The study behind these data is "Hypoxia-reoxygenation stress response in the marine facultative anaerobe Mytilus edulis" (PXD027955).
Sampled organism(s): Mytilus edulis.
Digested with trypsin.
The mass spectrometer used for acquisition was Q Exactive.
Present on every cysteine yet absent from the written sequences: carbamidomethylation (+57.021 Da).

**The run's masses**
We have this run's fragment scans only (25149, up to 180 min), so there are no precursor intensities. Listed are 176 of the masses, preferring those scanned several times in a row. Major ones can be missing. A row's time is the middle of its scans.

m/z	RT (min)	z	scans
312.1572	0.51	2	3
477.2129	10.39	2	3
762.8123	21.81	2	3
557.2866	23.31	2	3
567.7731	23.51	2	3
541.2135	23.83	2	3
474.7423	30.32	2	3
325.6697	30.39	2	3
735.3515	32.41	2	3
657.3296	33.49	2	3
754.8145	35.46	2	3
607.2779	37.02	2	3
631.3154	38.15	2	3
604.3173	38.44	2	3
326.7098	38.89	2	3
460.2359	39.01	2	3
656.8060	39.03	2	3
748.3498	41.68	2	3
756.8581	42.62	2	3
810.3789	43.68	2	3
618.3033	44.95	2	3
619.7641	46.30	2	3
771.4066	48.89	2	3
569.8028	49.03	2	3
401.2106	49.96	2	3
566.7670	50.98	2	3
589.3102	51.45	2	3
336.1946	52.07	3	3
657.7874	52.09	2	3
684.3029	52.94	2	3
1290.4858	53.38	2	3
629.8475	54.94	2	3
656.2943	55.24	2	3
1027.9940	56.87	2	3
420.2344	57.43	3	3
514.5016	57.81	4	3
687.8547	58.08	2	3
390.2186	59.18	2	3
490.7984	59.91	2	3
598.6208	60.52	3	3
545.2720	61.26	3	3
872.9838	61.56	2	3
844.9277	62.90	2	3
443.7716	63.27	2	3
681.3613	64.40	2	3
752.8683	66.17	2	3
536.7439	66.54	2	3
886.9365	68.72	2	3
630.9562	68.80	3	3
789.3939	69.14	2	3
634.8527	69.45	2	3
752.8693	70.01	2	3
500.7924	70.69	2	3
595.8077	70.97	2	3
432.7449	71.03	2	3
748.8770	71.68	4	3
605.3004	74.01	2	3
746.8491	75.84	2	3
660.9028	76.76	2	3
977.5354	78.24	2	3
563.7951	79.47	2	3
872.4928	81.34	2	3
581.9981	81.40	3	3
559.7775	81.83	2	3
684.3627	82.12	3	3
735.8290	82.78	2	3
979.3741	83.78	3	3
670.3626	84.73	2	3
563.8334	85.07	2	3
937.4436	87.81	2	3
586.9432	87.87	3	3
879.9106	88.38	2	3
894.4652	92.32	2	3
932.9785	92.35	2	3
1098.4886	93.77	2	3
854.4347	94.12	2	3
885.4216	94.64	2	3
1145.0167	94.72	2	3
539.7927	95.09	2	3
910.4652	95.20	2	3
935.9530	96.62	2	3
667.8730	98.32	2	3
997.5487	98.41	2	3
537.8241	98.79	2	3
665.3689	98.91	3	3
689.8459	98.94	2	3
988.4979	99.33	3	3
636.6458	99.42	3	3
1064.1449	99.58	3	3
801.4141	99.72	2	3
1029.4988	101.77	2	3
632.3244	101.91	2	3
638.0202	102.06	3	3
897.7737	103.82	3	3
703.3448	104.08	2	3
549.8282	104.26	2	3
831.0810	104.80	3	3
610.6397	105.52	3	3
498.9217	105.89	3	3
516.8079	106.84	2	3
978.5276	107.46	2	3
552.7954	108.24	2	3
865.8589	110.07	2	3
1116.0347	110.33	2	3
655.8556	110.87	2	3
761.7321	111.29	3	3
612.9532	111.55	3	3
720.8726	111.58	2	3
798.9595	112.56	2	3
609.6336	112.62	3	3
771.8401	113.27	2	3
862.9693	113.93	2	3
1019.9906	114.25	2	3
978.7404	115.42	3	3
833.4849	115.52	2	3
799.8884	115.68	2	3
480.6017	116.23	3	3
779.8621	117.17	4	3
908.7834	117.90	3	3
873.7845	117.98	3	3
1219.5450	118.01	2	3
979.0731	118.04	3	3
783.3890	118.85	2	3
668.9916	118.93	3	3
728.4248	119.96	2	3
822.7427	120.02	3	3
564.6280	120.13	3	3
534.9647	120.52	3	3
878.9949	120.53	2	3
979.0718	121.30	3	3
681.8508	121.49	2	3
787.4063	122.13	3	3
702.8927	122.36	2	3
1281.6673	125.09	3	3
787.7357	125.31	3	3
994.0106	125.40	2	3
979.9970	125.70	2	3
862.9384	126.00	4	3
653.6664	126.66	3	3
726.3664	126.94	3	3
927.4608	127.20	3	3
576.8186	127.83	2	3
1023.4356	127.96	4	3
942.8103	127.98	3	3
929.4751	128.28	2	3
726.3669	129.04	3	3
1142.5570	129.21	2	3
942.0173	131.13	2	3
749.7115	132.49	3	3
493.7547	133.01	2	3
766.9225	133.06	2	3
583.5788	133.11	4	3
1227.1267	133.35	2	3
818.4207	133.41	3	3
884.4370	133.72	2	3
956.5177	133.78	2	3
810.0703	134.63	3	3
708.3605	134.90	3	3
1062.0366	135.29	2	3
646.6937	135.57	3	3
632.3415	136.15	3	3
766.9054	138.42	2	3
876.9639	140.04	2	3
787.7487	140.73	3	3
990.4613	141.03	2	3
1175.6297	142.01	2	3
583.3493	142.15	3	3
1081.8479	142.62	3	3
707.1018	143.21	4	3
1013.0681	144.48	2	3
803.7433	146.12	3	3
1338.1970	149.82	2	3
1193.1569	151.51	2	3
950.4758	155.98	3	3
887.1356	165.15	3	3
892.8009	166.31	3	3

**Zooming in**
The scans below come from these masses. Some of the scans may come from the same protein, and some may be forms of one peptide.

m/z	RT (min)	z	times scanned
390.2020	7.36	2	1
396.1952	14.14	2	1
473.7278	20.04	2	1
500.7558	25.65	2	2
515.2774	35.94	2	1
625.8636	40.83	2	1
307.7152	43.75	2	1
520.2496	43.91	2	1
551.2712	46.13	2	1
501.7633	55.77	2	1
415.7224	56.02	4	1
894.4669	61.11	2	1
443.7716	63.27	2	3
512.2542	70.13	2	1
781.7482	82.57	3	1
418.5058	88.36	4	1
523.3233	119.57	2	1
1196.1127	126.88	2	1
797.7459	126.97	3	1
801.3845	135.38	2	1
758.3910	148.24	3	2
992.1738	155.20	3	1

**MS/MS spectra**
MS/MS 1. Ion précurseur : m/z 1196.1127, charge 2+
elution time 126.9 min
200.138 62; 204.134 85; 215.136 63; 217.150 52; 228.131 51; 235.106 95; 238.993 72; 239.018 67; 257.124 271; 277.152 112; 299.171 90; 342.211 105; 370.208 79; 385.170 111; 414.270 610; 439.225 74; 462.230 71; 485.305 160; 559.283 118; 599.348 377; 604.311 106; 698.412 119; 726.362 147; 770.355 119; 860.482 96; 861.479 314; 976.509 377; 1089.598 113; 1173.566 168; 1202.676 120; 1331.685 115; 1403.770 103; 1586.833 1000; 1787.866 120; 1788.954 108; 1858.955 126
Fragment matches:
ion	m/z
y(2)	204.13
y(4)	414.27
y(5)	485.31
y(6)	599.35
y(7)	698.41
y(8)	861.48
y(9)	976.51
y(10)	1089.60
y(11)	1202.68
y(15)	1586.83
y(18)	1858.96
b(3)	257.12
b(4)	370.21
b(6)	604.31
a(4)	342.21
int. YA	235.11
int. LY	277.15
int. ANL	299.17
int. PSAE	385.17
Likeliest peptide: AANLYASNPSAELLDYVNAPIGK
Assignment confidence: confident, 99%
Other contenders: -

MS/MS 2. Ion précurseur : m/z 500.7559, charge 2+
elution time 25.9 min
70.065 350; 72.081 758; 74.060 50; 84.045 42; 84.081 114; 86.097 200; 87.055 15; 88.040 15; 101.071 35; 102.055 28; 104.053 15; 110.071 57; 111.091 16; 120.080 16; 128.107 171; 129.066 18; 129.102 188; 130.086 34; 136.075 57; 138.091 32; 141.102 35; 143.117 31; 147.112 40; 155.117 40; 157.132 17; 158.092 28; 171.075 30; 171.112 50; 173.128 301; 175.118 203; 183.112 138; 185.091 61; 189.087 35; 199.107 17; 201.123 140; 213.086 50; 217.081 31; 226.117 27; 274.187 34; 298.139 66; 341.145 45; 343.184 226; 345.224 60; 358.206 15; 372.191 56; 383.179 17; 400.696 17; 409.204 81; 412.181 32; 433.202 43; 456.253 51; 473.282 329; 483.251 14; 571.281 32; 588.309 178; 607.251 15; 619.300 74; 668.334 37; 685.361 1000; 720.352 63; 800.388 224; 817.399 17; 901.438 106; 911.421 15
Fragment matches:
ion	m/z
y(1)	175.12
y(2)	274.19
y(3)	345.22
y(4)	473.28
y(5)	588.31
y(6)	685.36
y(6) 2+	343.18
y(7)	800.39
y(7) 2+	400.70
y(8)	901.44
b(2)	201.12
y(1)-NH3	158.09
y(4)-NH3	456.25
y(5)-NH3	571.28
y(6)-NH3	668.33
b(2)-H2O	183.11
b(3)-H2O	298.14
a(2)	173.13
int. AV-CO	143.12
int. AV	171.11
int. DP-CO	185.09
int. TD-CO	189.09
int. DP	213.09
int. TD	217.08
int. PDQ	341.15
int. PDQA	412.18
immonium P	70.07
immonium V	72.08
immonium T	74.06
immonium Q-NH3	84.05
immonium D	88.04
immonium Q	101.07
Likeliest peptide: VTDPDQAVR
Assignment confidence: confident, 99%
Other contenders: -

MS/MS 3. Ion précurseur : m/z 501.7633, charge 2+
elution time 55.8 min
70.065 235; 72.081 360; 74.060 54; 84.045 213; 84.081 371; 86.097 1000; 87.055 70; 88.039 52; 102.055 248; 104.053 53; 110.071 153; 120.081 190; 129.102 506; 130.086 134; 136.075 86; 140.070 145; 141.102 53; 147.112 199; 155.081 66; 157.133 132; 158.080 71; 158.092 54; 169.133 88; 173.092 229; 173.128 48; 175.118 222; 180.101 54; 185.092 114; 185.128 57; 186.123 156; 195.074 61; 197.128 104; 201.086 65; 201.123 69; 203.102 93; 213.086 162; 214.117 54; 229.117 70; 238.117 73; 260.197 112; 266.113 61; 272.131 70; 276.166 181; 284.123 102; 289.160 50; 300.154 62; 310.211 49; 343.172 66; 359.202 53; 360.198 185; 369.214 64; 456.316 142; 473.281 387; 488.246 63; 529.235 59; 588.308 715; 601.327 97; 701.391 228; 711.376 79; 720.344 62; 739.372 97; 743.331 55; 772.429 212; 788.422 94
Fragment matches:
ion	m/z
y(1)	175.12
y(2)	289.16
y(3)	360.20
y(4)	473.28
y(5)	588.31
y(6)	701.39
y(7)	772.43
y(1)-NH3	158.09
y(2)-NH3	272.13
y(3)-NH3	343.17
b(2)-H2O	213.09
b(3)-H2O	284.12
a(1)	102.06
a(2)	203.10
int. AID	300.15
immonium T	74.06
immonium E-H2O	84.05
immonium L/I	86.10
immonium N	87.06
immonium D	88.04
Likeliest peptide: ETAIDLANR
Assignment confidence: confident, 99%
Other contenders: -

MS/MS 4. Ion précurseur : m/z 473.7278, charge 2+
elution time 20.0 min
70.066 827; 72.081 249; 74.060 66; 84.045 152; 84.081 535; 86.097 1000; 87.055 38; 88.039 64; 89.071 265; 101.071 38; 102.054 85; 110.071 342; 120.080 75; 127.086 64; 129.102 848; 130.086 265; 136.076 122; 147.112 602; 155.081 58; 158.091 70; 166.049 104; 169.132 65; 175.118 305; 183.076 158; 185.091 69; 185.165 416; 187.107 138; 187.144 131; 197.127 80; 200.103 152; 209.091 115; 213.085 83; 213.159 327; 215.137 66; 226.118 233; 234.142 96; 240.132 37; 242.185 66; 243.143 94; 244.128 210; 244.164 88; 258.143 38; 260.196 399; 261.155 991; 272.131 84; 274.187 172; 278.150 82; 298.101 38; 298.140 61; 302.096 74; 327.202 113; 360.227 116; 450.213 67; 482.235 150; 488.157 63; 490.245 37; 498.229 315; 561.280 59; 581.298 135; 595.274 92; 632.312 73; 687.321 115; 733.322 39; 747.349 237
Fragment matches:
ion	m/z
y(1)	147.11
y(2)	260.20
y(4)	490.25
y(5)	561.28
y(6)	632.31
y(7)	747.35
b(2)	200.10
y(1)-H2O	129.10
y(1)-NH3	130.09
y(2)-H2O	242.19
b(2)-NH3	183.08
b(3)-NH3	298.10
int. ADD	302.10
immonium Q-NH3	84.05
immonium K-NH3	84.08
immonium L/I	86.10
immonium D	88.04
immonium Q	101.07
Likeliest peptide: AQDAADDIK
Assignment confidence: confident, 99%
Other contenders: -

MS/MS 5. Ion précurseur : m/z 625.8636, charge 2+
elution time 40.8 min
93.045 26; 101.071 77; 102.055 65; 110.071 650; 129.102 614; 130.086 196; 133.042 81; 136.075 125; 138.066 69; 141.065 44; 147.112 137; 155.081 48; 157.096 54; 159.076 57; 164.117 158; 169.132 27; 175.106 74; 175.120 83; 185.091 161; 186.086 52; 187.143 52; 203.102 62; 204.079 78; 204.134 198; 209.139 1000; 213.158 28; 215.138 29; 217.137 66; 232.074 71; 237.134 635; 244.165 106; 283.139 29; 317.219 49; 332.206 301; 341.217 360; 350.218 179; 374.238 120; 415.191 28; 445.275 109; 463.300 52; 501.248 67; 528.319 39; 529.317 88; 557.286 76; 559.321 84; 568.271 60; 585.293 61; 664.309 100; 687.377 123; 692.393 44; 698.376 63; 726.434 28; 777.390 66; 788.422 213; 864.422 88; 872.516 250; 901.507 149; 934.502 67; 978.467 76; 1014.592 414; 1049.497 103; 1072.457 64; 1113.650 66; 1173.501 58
Fragment matches:
ion	m/z
y(1)	147.11
y(2)	204.13
y(3)	317.22
y(4)	374.24
y(5)	445.28
y(6)	559.32
y(8)	687.38
y(9)	788.42
y(10)	901.51
y(11)	1014.59
y(12)	1113.65
b(2)	237.13
b(3)	350.22
b(4)	463.30
b(10)	934.50
y(1)-H2O	129.10
y(1)-NH3	130.09
b(3)-H2O	332.21
a(2)	209.14
int. TG-H2O	141.07
int. TG	159.08
int. AN	186.09
int. IT-CO	187.14
int. VI	213.16
int. IT	215.14
immonium H	110.07
Likeliest peptide: HVIITGANAGIGK
Assignment confidence: confident, 99%
Other contenders: -

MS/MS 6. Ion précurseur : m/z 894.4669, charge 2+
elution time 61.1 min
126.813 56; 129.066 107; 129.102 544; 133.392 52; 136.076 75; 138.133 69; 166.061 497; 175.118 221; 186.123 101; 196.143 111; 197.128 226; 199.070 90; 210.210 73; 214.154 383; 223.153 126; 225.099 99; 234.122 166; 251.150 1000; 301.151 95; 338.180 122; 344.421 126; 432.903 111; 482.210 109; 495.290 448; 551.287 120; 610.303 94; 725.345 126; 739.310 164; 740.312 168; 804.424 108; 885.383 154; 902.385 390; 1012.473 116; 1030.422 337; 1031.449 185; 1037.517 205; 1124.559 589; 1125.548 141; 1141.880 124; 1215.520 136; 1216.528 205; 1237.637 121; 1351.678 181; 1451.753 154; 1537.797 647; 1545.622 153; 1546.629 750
Fragment matches:
ion	m/z
y(4)	495.29
y(6)	725.35
y(10)	1037.52
y(11)	1124.56
y(12)	1237.64
y(13)	1351.68
y(15)	1537.80
b(2)	251.15
b(3)	338.18
b(5)	551.29
y(1)-H2O	129.10
b(8)-H2O	804.42
a(2)	223.15
int. SVN	301.15
immonium Y	136.08
Likeliest peptide: IHSVNISAAGLDDYGKK
Assignment confidence: confident, 99%
Other contenders: -

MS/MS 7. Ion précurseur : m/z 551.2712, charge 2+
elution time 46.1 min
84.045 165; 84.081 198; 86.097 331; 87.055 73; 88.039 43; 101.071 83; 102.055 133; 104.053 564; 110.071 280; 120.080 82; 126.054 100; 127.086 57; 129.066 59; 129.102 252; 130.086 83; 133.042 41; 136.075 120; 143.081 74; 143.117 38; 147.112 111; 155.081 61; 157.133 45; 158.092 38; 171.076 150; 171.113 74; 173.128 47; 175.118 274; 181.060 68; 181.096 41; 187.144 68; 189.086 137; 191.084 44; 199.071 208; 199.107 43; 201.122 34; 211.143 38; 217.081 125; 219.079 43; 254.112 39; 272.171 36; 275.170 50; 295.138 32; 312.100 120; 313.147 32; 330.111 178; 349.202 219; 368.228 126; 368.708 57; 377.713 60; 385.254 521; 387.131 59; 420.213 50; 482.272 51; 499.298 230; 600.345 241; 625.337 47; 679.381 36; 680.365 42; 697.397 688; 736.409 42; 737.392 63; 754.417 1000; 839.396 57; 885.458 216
Fragment matches:
ion	m/z
y(1)	175.12
y(3)	385.25
y(4)	499.30
y(5)	600.35
y(6)	697.40
y(6) 2+	349.20
y(7)	754.42
y(7) 2+	377.71
y(8)	885.46
b(2)	217.08
y(1)-NH3	158.09
y(3)-NH3	368.23
y(4)-NH3	482.27
y(6)-H2O	679.38
y(6)-NH3	680.37
y(7)-H2O	736.41
y(7)-NH3	737.39
y(7)-H2O 2+	368.71
b(2)-H2O	199.07
b(3)-H2O	330.11
b(4)-H2O	387.13
a(1)	102.06
a(2)	189.09
int. GP-CO	127.09
int. GP	155.08
int. PT-CO	171.11
int. PT-H2O	181.10
int. SM-CO	191.08
int. PT	199.11
int. PI	211.14
int. SM	219.08
int. PTN-H2O	295.14
int. PTN	313.15
immonium E-H2O	84.05
immonium L/I	86.10
immonium N	87.06
immonium M	104.05
Likeliest peptide: ESMGPTNPIR
Assignment confidence: confident, 99%
Other contenders: -

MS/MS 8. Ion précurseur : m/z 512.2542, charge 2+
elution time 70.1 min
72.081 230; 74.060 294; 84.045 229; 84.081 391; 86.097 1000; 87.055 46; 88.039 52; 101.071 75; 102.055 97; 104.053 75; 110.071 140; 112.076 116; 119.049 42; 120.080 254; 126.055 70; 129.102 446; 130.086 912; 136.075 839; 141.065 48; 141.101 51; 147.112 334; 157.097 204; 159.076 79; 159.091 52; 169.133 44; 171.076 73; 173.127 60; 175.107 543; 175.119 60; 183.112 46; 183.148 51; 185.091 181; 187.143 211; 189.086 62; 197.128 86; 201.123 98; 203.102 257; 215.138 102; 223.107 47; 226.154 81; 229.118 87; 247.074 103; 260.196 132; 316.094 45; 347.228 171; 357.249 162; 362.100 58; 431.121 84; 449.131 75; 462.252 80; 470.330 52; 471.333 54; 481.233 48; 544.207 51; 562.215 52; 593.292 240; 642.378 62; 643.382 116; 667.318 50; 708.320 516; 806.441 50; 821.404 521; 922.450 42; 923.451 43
Fragment matches:
ion	m/z
y(1)	147.11
y(2)	260.20
y(3)	347.23
y(4)	462.25
y(5)	593.29
y(6)	708.32
y(7)	821.40
y(8)	922.45
b(2)	203.10
y(1)-H2O	129.10
y(1)-NH3	130.09
b(2)-H2O	185.09
a(1)	74.06
a(2)	175.11
int. SL-CO	173.13
int. SL-H2O	183.11
int. TL-CO	187.14
int. TL-H2O	197.13
int. SL	201.12
int. TL	215.14
int. LD	229.12
int. DM	247.07
int. DMD	362.10
int. DMDS	449.13
immonium K-NH3	84.08
immonium L/I	86.10
immonium D	88.04
immonium M	104.05
y(8) iso1	923.45
Likeliest peptide: TTLDMDSLK
Assignment confidence: confident, 99%
Other contenders: -

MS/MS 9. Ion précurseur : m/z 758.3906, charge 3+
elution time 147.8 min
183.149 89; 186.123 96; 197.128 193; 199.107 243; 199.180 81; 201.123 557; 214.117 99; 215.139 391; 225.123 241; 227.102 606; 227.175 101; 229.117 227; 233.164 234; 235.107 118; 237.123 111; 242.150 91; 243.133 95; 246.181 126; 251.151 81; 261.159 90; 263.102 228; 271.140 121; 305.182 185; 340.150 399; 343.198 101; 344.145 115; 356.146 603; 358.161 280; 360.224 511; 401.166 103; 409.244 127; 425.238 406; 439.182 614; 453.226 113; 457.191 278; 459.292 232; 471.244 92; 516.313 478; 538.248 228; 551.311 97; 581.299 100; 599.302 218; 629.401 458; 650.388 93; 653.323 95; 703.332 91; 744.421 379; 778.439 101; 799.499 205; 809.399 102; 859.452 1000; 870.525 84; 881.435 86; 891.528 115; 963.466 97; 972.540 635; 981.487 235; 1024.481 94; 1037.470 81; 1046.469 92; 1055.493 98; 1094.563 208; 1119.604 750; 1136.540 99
Fragment matches:
ion	m/z
y(2)	246.18
y(3)	360.22
y(4)	459.29
y(5)	516.31
y(6)	629.40
y(7)	744.42
y(8)	859.45
y(9)	972.54
y(10)	1119.60
b(2)	243.13
b(3)	358.16
b(4)	471.24
b(5)	599.30
b(9)	1055.49
y(3)-NH3	343.20
b(2)-H2O	225.12
b(3)-H2O	340.15
b(9)-H2O	1037.47
b(10)-H2O	1136.54
a(2)	215.14
int. VN-CO	186.12
int. PE-CO	199.11
int. TV	201.12
int. VN	214.12
int. PE	227.10
int. LD	229.12
int. FL-CO	233.16
int. LQ	242.15
int. FL	261.16
int. GVN	271.14
int. LDD	344.15
int. PEE	356.15
int. DDLG	401.17
int. PEET	457.19
int. PEETVF	703.33
Likeliest peptide: ELDLQPEETVFLDDLGVNVK
Assignment confidence: confident, 99%
Other contenders: -

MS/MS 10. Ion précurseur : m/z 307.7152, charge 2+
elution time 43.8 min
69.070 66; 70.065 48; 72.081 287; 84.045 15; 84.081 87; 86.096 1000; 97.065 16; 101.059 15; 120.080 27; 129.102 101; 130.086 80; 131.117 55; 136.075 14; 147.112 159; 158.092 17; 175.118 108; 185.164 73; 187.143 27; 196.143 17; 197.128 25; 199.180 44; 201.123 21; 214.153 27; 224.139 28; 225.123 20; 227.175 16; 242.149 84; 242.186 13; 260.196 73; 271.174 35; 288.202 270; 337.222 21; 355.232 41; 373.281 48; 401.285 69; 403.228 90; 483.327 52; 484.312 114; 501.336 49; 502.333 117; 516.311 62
Fragment matches: no ion series assigned
Likeliest peptide: no peptide assigned

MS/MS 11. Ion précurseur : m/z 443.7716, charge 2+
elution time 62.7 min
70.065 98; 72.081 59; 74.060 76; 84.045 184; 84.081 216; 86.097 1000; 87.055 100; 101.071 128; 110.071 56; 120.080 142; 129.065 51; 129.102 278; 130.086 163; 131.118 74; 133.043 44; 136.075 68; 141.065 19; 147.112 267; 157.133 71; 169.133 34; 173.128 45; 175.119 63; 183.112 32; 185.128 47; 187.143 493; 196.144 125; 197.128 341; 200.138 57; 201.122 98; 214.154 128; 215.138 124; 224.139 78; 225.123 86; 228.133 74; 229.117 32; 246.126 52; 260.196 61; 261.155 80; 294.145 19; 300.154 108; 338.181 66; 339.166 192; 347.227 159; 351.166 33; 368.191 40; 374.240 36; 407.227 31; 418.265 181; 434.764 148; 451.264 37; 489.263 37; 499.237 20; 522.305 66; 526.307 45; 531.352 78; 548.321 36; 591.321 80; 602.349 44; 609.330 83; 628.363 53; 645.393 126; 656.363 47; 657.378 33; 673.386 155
Fragment matches:
ion	m/z
y(1)	147.11
y(2)	260.20
y(3)	347.23
y(4)	418.27
y(5)	531.35
y(6)	645.39
y(1)-H2O	129.10
y(1)-NH3	130.09
y(4)-NH3 2+	201.12
y(6)-NH3	628.36
b(2)-H2O	224.14
b(2)-NH3	225.12
b(3)-H2O	338.18
b(3)-NH3	339.17
b(4)-H2O	451.26
b(5)-H2O	522.31
b(6)-H2O	609.33
a(1)	101.07
a(2)	214.15
precursor-H2O 2+	434.76
int. LA-CO	157.13
int. LA	185.13
int. LN-CO	200.14
int. LN	228.13
immonium Q-NH3	84.05
immonium K-NH3	84.08
immonium L/I	86.10
immonium N	87.06
Likeliest peptide: QLNLASLK
Assignment confidence: confident, 99%
Other contenders: -

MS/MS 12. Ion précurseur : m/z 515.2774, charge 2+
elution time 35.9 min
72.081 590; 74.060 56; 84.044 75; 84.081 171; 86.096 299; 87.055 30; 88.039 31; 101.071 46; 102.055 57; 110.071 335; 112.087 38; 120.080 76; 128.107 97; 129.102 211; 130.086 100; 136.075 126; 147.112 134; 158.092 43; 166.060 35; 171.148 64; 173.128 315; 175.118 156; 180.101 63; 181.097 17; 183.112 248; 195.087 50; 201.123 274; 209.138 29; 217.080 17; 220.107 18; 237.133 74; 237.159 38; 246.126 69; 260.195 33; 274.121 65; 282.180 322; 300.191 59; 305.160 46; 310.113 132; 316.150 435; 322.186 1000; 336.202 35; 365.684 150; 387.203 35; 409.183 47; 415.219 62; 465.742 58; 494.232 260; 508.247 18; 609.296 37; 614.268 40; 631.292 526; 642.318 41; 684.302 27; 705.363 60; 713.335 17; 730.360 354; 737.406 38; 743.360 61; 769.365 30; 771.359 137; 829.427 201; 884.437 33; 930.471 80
Fragment matches:
ion	m/z
y(1)	175.12
y(2)	322.19
y(4)	494.23
y(5)	631.29
y(5) 2+	316.15
y(6)	730.36
y(6) 2+	365.68
y(7)	829.43
y(7) 2+	415.22
y(8)	930.47
y(8) 2+	465.74
b(2)	201.12
b(3)	300.19
y(1)-NH3	158.09
y(2)-NH3	305.16
y(5)-NH3	614.27
y(6)-NH3	713.34
b(2)-H2O	183.11
b(3)-H2O	282.18
a(2)	173.13
int. HG	195.09
int. VH-CO	209.14
int. VH	237.13
int. HGD	310.11
int. VVH	336.20
int. VHGD	409.18
immonium V	72.08
immonium T	74.06
immonium D	88.04
immonium H	110.07
immonium R-NH3	112.09
immonium F	120.08
Likeliest peptide: VTVVHGDFR
Assignment confidence: confident, 99%
Other contenders: -

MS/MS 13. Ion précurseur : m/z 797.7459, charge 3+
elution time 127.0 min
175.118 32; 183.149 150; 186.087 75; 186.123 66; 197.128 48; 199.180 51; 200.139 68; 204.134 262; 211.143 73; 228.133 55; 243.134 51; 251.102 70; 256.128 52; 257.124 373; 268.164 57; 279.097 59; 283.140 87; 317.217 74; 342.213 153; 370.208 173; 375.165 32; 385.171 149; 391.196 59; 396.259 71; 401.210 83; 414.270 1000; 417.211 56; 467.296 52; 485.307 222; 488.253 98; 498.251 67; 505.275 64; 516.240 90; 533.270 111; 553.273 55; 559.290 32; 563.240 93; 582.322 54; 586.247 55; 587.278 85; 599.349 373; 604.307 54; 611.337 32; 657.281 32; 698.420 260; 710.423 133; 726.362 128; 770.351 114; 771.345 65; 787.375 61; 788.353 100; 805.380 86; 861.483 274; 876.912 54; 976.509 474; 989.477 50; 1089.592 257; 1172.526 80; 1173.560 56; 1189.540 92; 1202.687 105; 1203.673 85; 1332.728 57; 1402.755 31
The same neutral mass as scan 1, in a different charge state and at about the same time. Shared peaks include scan 1's y(4), y(5), y(6), y(7), y(8), y(9), y(10) and y(11).
Fragment matches:
ion	m/z
y(2)	204.13
y(3)	317.22
y(4)	414.27
y(5)	485.31
y(6)	599.35
y(7)	698.42
y(8)	861.48
y(9)	976.51
y(10)	1089.59
y(11)	1202.69
y(13)	1402.76
b(3)	257.12
b(4)	370.21
b(5)	533.27
b(6)	604.31
b(8)	805.38
b(12)	1189.54
y(2)-H2O	186.12
y(4)-H2O	396.26
y(6)-NH3	582.32
b(5)-NH3	516.24
b(6)-NH3	587.28
b(8)-H2O	787.38
b(8)-NH3	788.35
b(12)-NH3	1172.53
a(4)	342.21
a(5)	505.28
int. PI-CO	183.15
int. AN	186.09
int. NL-CO	200.14
int. PI	211.14
int. NL	228.13
int. EL	243.13
int. DY-CO	251.10
int. PSA	256.13
int. PIG	268.16
int. DY	279.10
int. NAP	283.14
int. PSAE	385.17
int. NLY	391.20
int. PSAEL	498.25
int. PSAELL	611.34
Likeliest peptide: AANLYASNPSAELLDYVNAPIGK
Assignment confidence: confident, 99%
Other contenders: -

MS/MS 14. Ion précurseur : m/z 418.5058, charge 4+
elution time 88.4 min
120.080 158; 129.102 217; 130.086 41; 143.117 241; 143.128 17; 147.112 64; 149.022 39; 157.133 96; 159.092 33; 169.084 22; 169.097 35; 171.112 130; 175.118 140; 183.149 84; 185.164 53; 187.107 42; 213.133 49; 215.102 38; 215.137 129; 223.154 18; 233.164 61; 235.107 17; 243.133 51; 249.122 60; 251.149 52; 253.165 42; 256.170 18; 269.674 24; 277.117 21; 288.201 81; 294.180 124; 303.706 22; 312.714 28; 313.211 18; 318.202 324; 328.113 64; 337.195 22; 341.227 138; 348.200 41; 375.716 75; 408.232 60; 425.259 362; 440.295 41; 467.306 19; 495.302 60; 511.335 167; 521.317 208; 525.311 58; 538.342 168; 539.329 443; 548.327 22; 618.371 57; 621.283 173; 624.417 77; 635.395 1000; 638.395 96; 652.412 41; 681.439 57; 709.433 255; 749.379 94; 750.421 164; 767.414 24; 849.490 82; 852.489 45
Fragment matches:
ion	m/z
y(1)	175.12
y(2)	288.20
y(3)	425.26
y(3) 2+	213.13
y(4)	538.34
y(4) 2+	269.67
y(5)	635.40
y(5) 2+	318.20
y(6)	750.42
y(6) 2+	375.72
y(7)	849.49
b(3)	341.23
b(5)	539.33
b(6)	652.41
b(7)	709.43
y(3)-NH3	408.23
y(5)-NH3	618.37
b(5)-H2O	521.32
a(2)	157.13
a(5)	511.34
a(6)	624.42
a(7)	681.44
int. LG-CO	143.12
int. LG	171.11
int. VD-CO	187.11
int. VD	215.10
int. TL	215.14
int. LH-CO	223.15
int. LH	251.15
int. PLH	348.20
Likeliest peptide: AIRPTLGIVDPLHLR
Assignment confidence: confident, 99%
Other contenders: -

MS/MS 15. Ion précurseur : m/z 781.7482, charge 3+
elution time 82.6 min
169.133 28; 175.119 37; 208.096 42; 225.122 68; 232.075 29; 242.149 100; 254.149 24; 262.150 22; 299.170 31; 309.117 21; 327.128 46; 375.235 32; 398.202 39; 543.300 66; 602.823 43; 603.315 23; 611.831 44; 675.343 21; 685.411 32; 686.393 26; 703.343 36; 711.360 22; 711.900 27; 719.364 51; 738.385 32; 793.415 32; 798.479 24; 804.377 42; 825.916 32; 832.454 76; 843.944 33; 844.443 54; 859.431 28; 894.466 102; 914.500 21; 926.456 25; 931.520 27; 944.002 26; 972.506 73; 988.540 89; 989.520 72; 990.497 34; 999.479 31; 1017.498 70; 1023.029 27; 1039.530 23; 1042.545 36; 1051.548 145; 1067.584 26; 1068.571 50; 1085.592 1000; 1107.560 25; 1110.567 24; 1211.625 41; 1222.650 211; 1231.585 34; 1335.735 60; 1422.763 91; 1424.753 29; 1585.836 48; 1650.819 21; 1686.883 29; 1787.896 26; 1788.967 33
Fragment matches:
ion	m/z
y(1)	175.12
y(2)	262.15
y(3)	375.24
y(6)	719.36
y(7)	832.45
y(8)	931.52
y(9)	988.54
y(10)	1085.59
y(10) 2+	543.30
y(11)	1222.65
y(11) 2+	611.83
y(12)	1335.74
y(13)	1422.76
y(14)	1585.84
y(14) 2+	793.42
y(15)	1686.88
y(15) 2+	843.94
y(16) 2+	894.47
y(17) 2+	944.00
y(18) 2+	972.51
y(19) 2+	1023.03
y(20) 2+	1051.55
b(2)	242.15
b(3)	299.17
y(8)-NH3	914.50
y(10)-H2O	1067.58
y(10)-NH3	1068.57
y(11)-H2O 2+	602.82
y(11)-NH3 2+	603.32
y(20)-H2O 2+	1042.55
b(2)-NH3	225.12
b(10)-H2O	990.50
int. PGV	254.15
y(15) 2+ iso1	844.44
Likeliest peptide: LQGTGVTTYSLHPGVINTELSR
Assignment confidence: confident, 99%
Other contenders: -

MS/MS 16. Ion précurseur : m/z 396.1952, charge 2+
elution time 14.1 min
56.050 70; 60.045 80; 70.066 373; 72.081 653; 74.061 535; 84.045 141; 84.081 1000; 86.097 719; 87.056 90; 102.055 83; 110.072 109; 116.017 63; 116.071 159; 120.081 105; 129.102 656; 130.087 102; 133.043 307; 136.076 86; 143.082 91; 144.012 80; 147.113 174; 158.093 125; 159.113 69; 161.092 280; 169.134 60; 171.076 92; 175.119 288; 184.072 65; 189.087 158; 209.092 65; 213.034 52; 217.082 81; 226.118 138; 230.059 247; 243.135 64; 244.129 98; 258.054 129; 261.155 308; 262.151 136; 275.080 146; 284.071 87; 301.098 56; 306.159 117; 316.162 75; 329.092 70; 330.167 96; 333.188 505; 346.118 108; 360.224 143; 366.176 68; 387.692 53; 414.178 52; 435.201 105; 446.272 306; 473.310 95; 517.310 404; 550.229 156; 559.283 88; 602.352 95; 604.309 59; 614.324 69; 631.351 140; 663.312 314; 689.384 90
Fragment matches:
ion	m/z
y(1)	175.12
y(3)	333.19
y(4)	446.27
y(5)	517.31
y(6)	631.35
b(2)	275.08
b(3)	346.12
y(1)-NH3	158.09
y(3)-NH3	316.16
y(6)-NH3	614.32
b(2)-NH3	258.05
b(3)-NH3	329.09
a(1)	133.04
immonium T	74.06
immonium L/I	86.10
immonium N	87.06
Likeliest peptide: CNALGTR
Assignment confidence: confident, 99%
Other contenders: -

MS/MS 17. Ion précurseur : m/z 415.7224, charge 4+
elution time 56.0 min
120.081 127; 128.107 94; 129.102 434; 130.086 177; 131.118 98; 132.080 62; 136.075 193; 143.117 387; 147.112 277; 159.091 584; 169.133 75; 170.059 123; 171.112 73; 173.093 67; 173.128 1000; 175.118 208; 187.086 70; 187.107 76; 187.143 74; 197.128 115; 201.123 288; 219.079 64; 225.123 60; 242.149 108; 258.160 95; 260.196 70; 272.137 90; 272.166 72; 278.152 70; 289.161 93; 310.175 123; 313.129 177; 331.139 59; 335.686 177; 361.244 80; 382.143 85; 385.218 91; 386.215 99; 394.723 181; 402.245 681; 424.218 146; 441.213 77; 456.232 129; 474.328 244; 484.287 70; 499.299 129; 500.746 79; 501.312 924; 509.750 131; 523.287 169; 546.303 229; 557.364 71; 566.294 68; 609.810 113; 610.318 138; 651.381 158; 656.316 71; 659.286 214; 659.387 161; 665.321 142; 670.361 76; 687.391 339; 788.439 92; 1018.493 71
Fragment matches:
ion	m/z
y(1)	147.11
y(2)	310.18
y(3)	424.22
y(4)	523.29
y(5)	651.38
y(6)	788.44
y(6) 2+	394.72
y(8)	1018.49
y(8) 2+	509.75
y(9) 2+	566.29
y(10) 2+	609.81
b(2)	201.12
y(1)-H2O	129.10
y(1)-NH3	130.09
y(8)-H2O 2+	500.75
y(11)-NH3 2+	665.32
b(11)-NH3 2+	610.32
a(2)	173.13
immonium Y	136.08
Likeliest peptide: TVLQSLDDHKVNYK
Assignment confidence: confident, 99%
Other contenders: -

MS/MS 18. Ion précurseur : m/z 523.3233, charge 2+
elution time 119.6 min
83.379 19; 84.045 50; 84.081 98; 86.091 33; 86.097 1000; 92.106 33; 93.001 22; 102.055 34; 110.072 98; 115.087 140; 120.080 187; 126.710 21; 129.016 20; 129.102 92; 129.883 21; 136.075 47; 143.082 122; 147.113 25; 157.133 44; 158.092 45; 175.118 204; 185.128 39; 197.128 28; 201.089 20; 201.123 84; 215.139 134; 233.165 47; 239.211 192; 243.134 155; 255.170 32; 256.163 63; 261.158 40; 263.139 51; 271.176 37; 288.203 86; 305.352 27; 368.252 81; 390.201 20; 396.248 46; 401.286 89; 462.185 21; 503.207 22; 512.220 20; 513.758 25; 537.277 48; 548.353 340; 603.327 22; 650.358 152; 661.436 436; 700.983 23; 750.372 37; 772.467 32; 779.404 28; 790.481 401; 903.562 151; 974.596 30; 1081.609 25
Fragment matches:
ion	m/z
y(1)	175.12
y(2)	288.20
y(3)	401.29
y(4)	548.35
y(5)	661.44
y(6)	790.48
y(7)	903.56
y(8)	974.60
b(2)	143.08
b(3)	256.16
y(1)-NH3	158.09
y(2)-NH3	271.18
y(6)-H2O	772.47
a(2)	115.09
int. AL-CO	157.13
int. AL	185.13
int. LE-CO	215.14
int. IF-CO	233.17
int. LE	243.13
int. IF	261.16
int. EIF	390.20
immonium E-H2O	84.05
immonium L/I	86.10
immonium E	102.06
immonium F	120.08
Likeliest peptide: AALEIFLLR
Assignment confidence: confident, 99%
Other contenders: -

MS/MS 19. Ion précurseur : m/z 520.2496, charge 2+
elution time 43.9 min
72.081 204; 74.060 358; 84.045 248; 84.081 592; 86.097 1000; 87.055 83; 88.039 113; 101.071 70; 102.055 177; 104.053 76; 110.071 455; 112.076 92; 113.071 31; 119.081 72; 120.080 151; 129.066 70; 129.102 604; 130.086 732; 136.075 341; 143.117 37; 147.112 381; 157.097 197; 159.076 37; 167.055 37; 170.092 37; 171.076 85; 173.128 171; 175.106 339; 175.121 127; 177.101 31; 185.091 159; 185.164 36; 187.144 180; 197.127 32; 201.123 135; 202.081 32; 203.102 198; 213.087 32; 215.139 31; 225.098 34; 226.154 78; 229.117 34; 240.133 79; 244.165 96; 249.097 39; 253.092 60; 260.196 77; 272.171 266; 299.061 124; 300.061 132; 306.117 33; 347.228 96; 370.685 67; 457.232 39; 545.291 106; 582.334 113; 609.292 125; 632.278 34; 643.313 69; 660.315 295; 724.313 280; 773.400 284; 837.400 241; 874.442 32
Relative to scan 8, this peptide measures about 15.99 Da heavier. Shared peaks include that scan's b(2), y(1), y(2) and y(3). Shifted by that mass: scan 8's y(5) to 609.29, y(6) to 724.31, y(7) to 837.40.
Fragment matches:
ion	m/z
y(1)	147.11
y(2)	260.20
y(3)	347.23
y(5)	609.29
y(6)	724.31
y(7)	837.40
b(2)	203.10
y(1)-H2O	129.10
y(1)-NH3	130.09
y(5)-CH4SO	545.29
y(6)-CH4SO	660.32
y(7)-CH4SO	773.40
b(2)-H2O	185.09
a(1)	74.06
a(2)	175.11
immonium K-NH3	84.08
immonium L/I	86.10
immonium D	88.04
immonium M	104.05
Likeliest peptide: TTLDM(ox)DSLK
Assignment confidence: confident, 99%
Other contenders: -

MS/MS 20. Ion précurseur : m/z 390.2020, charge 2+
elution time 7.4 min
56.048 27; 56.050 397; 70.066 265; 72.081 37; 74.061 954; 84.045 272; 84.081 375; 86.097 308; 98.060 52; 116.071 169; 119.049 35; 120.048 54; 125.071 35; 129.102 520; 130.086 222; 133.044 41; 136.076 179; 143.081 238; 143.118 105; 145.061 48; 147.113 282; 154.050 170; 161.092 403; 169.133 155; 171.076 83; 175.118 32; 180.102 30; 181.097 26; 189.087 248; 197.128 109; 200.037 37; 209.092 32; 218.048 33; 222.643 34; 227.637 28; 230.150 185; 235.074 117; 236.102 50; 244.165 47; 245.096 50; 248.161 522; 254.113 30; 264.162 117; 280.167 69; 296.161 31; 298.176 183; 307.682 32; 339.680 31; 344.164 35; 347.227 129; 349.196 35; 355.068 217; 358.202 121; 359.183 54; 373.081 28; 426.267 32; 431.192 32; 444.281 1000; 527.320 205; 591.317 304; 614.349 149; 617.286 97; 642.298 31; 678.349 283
Fragment matches:
ion	m/z
y(1)	147.11
y(2)	248.16
y(3)	347.23
y(4)	444.28
y(4) 2+	222.64
y(5)	591.32
y(5) 2+	296.16
y(6)	678.35
y(6) 2+	339.68
b(2)	189.09
y(1)-H2O	129.10
y(1)-NH3	130.09
y(2)-H2O	230.15
y(4)-H2O	426.27
y(5)-CH4SO	527.32
y(5)-CH4SO 2+	264.16
y(6)-CH4SO	614.35
b(2)-H2O	171.08
a(1)	74.06
a(2)	161.09
precursor-CH4SO 2+	358.20
int. PV-CO	169.13
int. PV	197.13
int. SM(ox)	235.07
int. M(ox)P	245.10
int. PVT-H2O	280.17
int. PVT	298.18
int. M(ox)PV	344.16
int. SM(ox)PV	431.19
immonium P	70.07
immonium V	72.08
immonium K-NH3	84.08
Likeliest peptide: TSM(ox)PVTK
Assignment confidence: confident, 99%
Other contenders: -

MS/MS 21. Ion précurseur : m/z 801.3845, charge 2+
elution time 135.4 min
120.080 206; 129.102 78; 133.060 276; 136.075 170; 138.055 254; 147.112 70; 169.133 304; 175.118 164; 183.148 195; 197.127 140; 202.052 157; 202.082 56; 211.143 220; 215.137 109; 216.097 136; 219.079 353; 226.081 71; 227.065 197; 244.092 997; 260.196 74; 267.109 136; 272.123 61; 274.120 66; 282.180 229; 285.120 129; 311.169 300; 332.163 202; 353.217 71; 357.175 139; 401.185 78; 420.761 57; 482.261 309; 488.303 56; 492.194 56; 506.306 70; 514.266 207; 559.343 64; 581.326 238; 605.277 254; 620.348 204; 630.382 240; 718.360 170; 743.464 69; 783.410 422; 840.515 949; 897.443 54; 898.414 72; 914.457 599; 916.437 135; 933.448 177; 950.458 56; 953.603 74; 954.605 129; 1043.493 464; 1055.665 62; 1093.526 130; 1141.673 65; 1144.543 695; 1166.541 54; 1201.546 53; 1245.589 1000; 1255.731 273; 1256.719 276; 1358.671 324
Fragment matches:
ion	m/z
y(1)	175.12
y(4)	506.31
y(5)	620.35
y(6)	783.41
y(7)	914.46
y(8)	1043.49
y(9)	1144.54
y(10)	1245.59
y(11)	1358.67
b(2)	244.09
b(3)	357.18
b(2)-H2O	226.08
b(2)-NH3	227.07
a(2)	216.10
int. LT-H2O	197.13
int. LT	215.14
immonium F	120.08
immonium Y	136.08
Likeliest peptide: DQLTTEMYNFIAR
Assignment confidence: confident, 99%
Other contenders: -

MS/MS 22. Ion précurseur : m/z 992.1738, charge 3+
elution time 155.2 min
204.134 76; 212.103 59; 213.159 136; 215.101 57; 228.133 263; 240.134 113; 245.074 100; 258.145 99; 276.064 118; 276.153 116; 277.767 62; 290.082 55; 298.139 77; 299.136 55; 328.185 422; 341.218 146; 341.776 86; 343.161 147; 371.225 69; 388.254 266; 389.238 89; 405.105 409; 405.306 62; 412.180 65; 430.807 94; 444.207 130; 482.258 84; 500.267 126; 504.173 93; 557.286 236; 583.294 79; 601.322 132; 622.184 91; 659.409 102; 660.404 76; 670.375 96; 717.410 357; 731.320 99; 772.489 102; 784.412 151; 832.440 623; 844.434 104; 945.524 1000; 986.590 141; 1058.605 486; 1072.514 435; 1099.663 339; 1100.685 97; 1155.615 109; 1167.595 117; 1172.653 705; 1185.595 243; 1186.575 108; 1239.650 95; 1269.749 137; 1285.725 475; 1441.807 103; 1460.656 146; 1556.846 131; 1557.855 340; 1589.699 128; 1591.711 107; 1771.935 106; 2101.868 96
Fragment matches:
ion	m/z
y(2)	276.15
y(3)	389.24
y(6)	717.41
y(7)	832.44
y(8)	945.52
y(9)	1058.61
y(10)	1172.65
y(11)	1285.73
b(2)	258.15
b(3)	371.23
b(4)	500.27
b(5)	601.32
b(9)	1072.51
b(10)	1185.60
b(12)	1460.66
b(13)	1589.70
y(10)-NH3	1155.62
b(2)-H2O	240.13
b(4)-H2O	482.26
b(10)-H2O	1167.60
int. VI	213.16
int. LN	228.13
int. DE	245.07
int. CD	276.06
int. INL	341.22
int. LND	343.16
int. CDE	405.11
int. LDTN	444.21
int. DICD	504.17
Likeliest peptide: EKIETELNDICDEVINLLDTNLIEK at M+1
Assignment confidence: confident, 99%
Other contenders: -

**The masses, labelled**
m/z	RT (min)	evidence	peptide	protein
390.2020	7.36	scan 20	TSM(ox)PVTK	ACAD10 (A0A8S3RDD0)
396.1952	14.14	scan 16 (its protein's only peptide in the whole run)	CNALGTR	Uncharacterized protein (A0A8S3UKD8) (rests on one peptide)
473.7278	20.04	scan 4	AQDAADDIK	RDH12 (A0A8S3RU06)
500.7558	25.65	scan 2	VTDPDQAVR	ACAD10 (A0A8S3RDD0)
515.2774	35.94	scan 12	VTVVHGDFR	ACAD10 (A0A8S3RDD0)
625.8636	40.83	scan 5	HVIITGANAGIGK	RDH12 (A0A8S3RU06)
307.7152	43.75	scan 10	unknown	-
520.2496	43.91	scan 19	TTLDM(ox)DSLK	ARHGAP44 (A0A8S3SK59)
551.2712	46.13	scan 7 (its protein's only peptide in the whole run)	ESMGPTNPIR	YWHAB_Q_Z (A0A8S3TET0) (rests on one peptide)
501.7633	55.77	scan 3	ETAIDLANR	RDH12 (A0A8S3RU06)
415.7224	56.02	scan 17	TVLQSLDDHKVNYK	hydroxyacid-oxoacid transhydrogenase (A0A8S3U136)
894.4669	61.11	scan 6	IHSVNISAAGLDDYGKK	ACAD10 (A0A8S3RDD0)
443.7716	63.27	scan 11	QLNLASLK	RDH12 (A0A8S3RU06)
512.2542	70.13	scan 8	TTLDMDSLK	ARHGAP44 (A0A8S3SK59)
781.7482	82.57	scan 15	LQGTGVTTYSLHPGVINTELSR	RDH12 (A0A8S3RU06)
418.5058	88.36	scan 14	AIRPTLGIVDPLHLR	hydroxyacid-oxoacid transhydrogenase (A0A8S3U136)
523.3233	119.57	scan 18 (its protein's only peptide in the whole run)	AALEIFLLR	SNX4 (A0A8S3UIU9) (rests on one peptide)
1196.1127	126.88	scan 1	AANLYASNPSAELLDYVNAPIGK	hydroxyacid-oxoacid transhydrogenase (A0A8S3U136)
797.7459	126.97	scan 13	AANLYASNPSAELLDYVNAPIGK	hydroxyacid-oxoacid transhydrogenase (A0A8S3U136)
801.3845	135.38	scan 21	DQLTTEMYNFIAR	ARHGAP44 (A0A8S3SK59)
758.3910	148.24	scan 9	ELDLQPEETVFLDDLGVNVK	ACAD10 (A0A8S3RDD0)
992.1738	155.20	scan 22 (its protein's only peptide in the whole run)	EKIETELNDICDEVINLLDTNLIEK at M+1	YWHAB_Q_Z (A0A8S3TET0) (rests on one peptide)

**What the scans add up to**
- Scans 1, 13, 14 and 17: 3 peptides of hydroxyacid-oxoacid transhydrogenase (MEDL_51402, A0A8S3U136). These scans cover residues 79-92, 135-157 and 202-216 of its 478 residues.
- Scans 2, 6, 9, 12 and 20: 5 peptides of ACAD10 (MEDL_20494, A0A8S3RDD0). These scans cover residues 33-39, 131-150, 162-170, 330-346 and 389-397 of its 555 residues.
- Scans 3, 4, 5, 11 and 15: 5 peptides of RDH12 (MEDL_23964, A0A8S3RU06). These scans cover residues 54-75, 89-97, 109-116 and 231-252 of its 329 residues.
- Scans 7 and 22: 2 peptides of YWHAB_Q_Z (MEDL_42396, A0A8S3TET0). These scans cover residues 89-113 and 163-172 of its 250 residues.
- Scans 8, 19 and 21: 2 peptides of ARHGAP44 (MEDL_34621, A0A8S3SK59). These scans cover residues 150-158 and 201-213 of its 881 residues.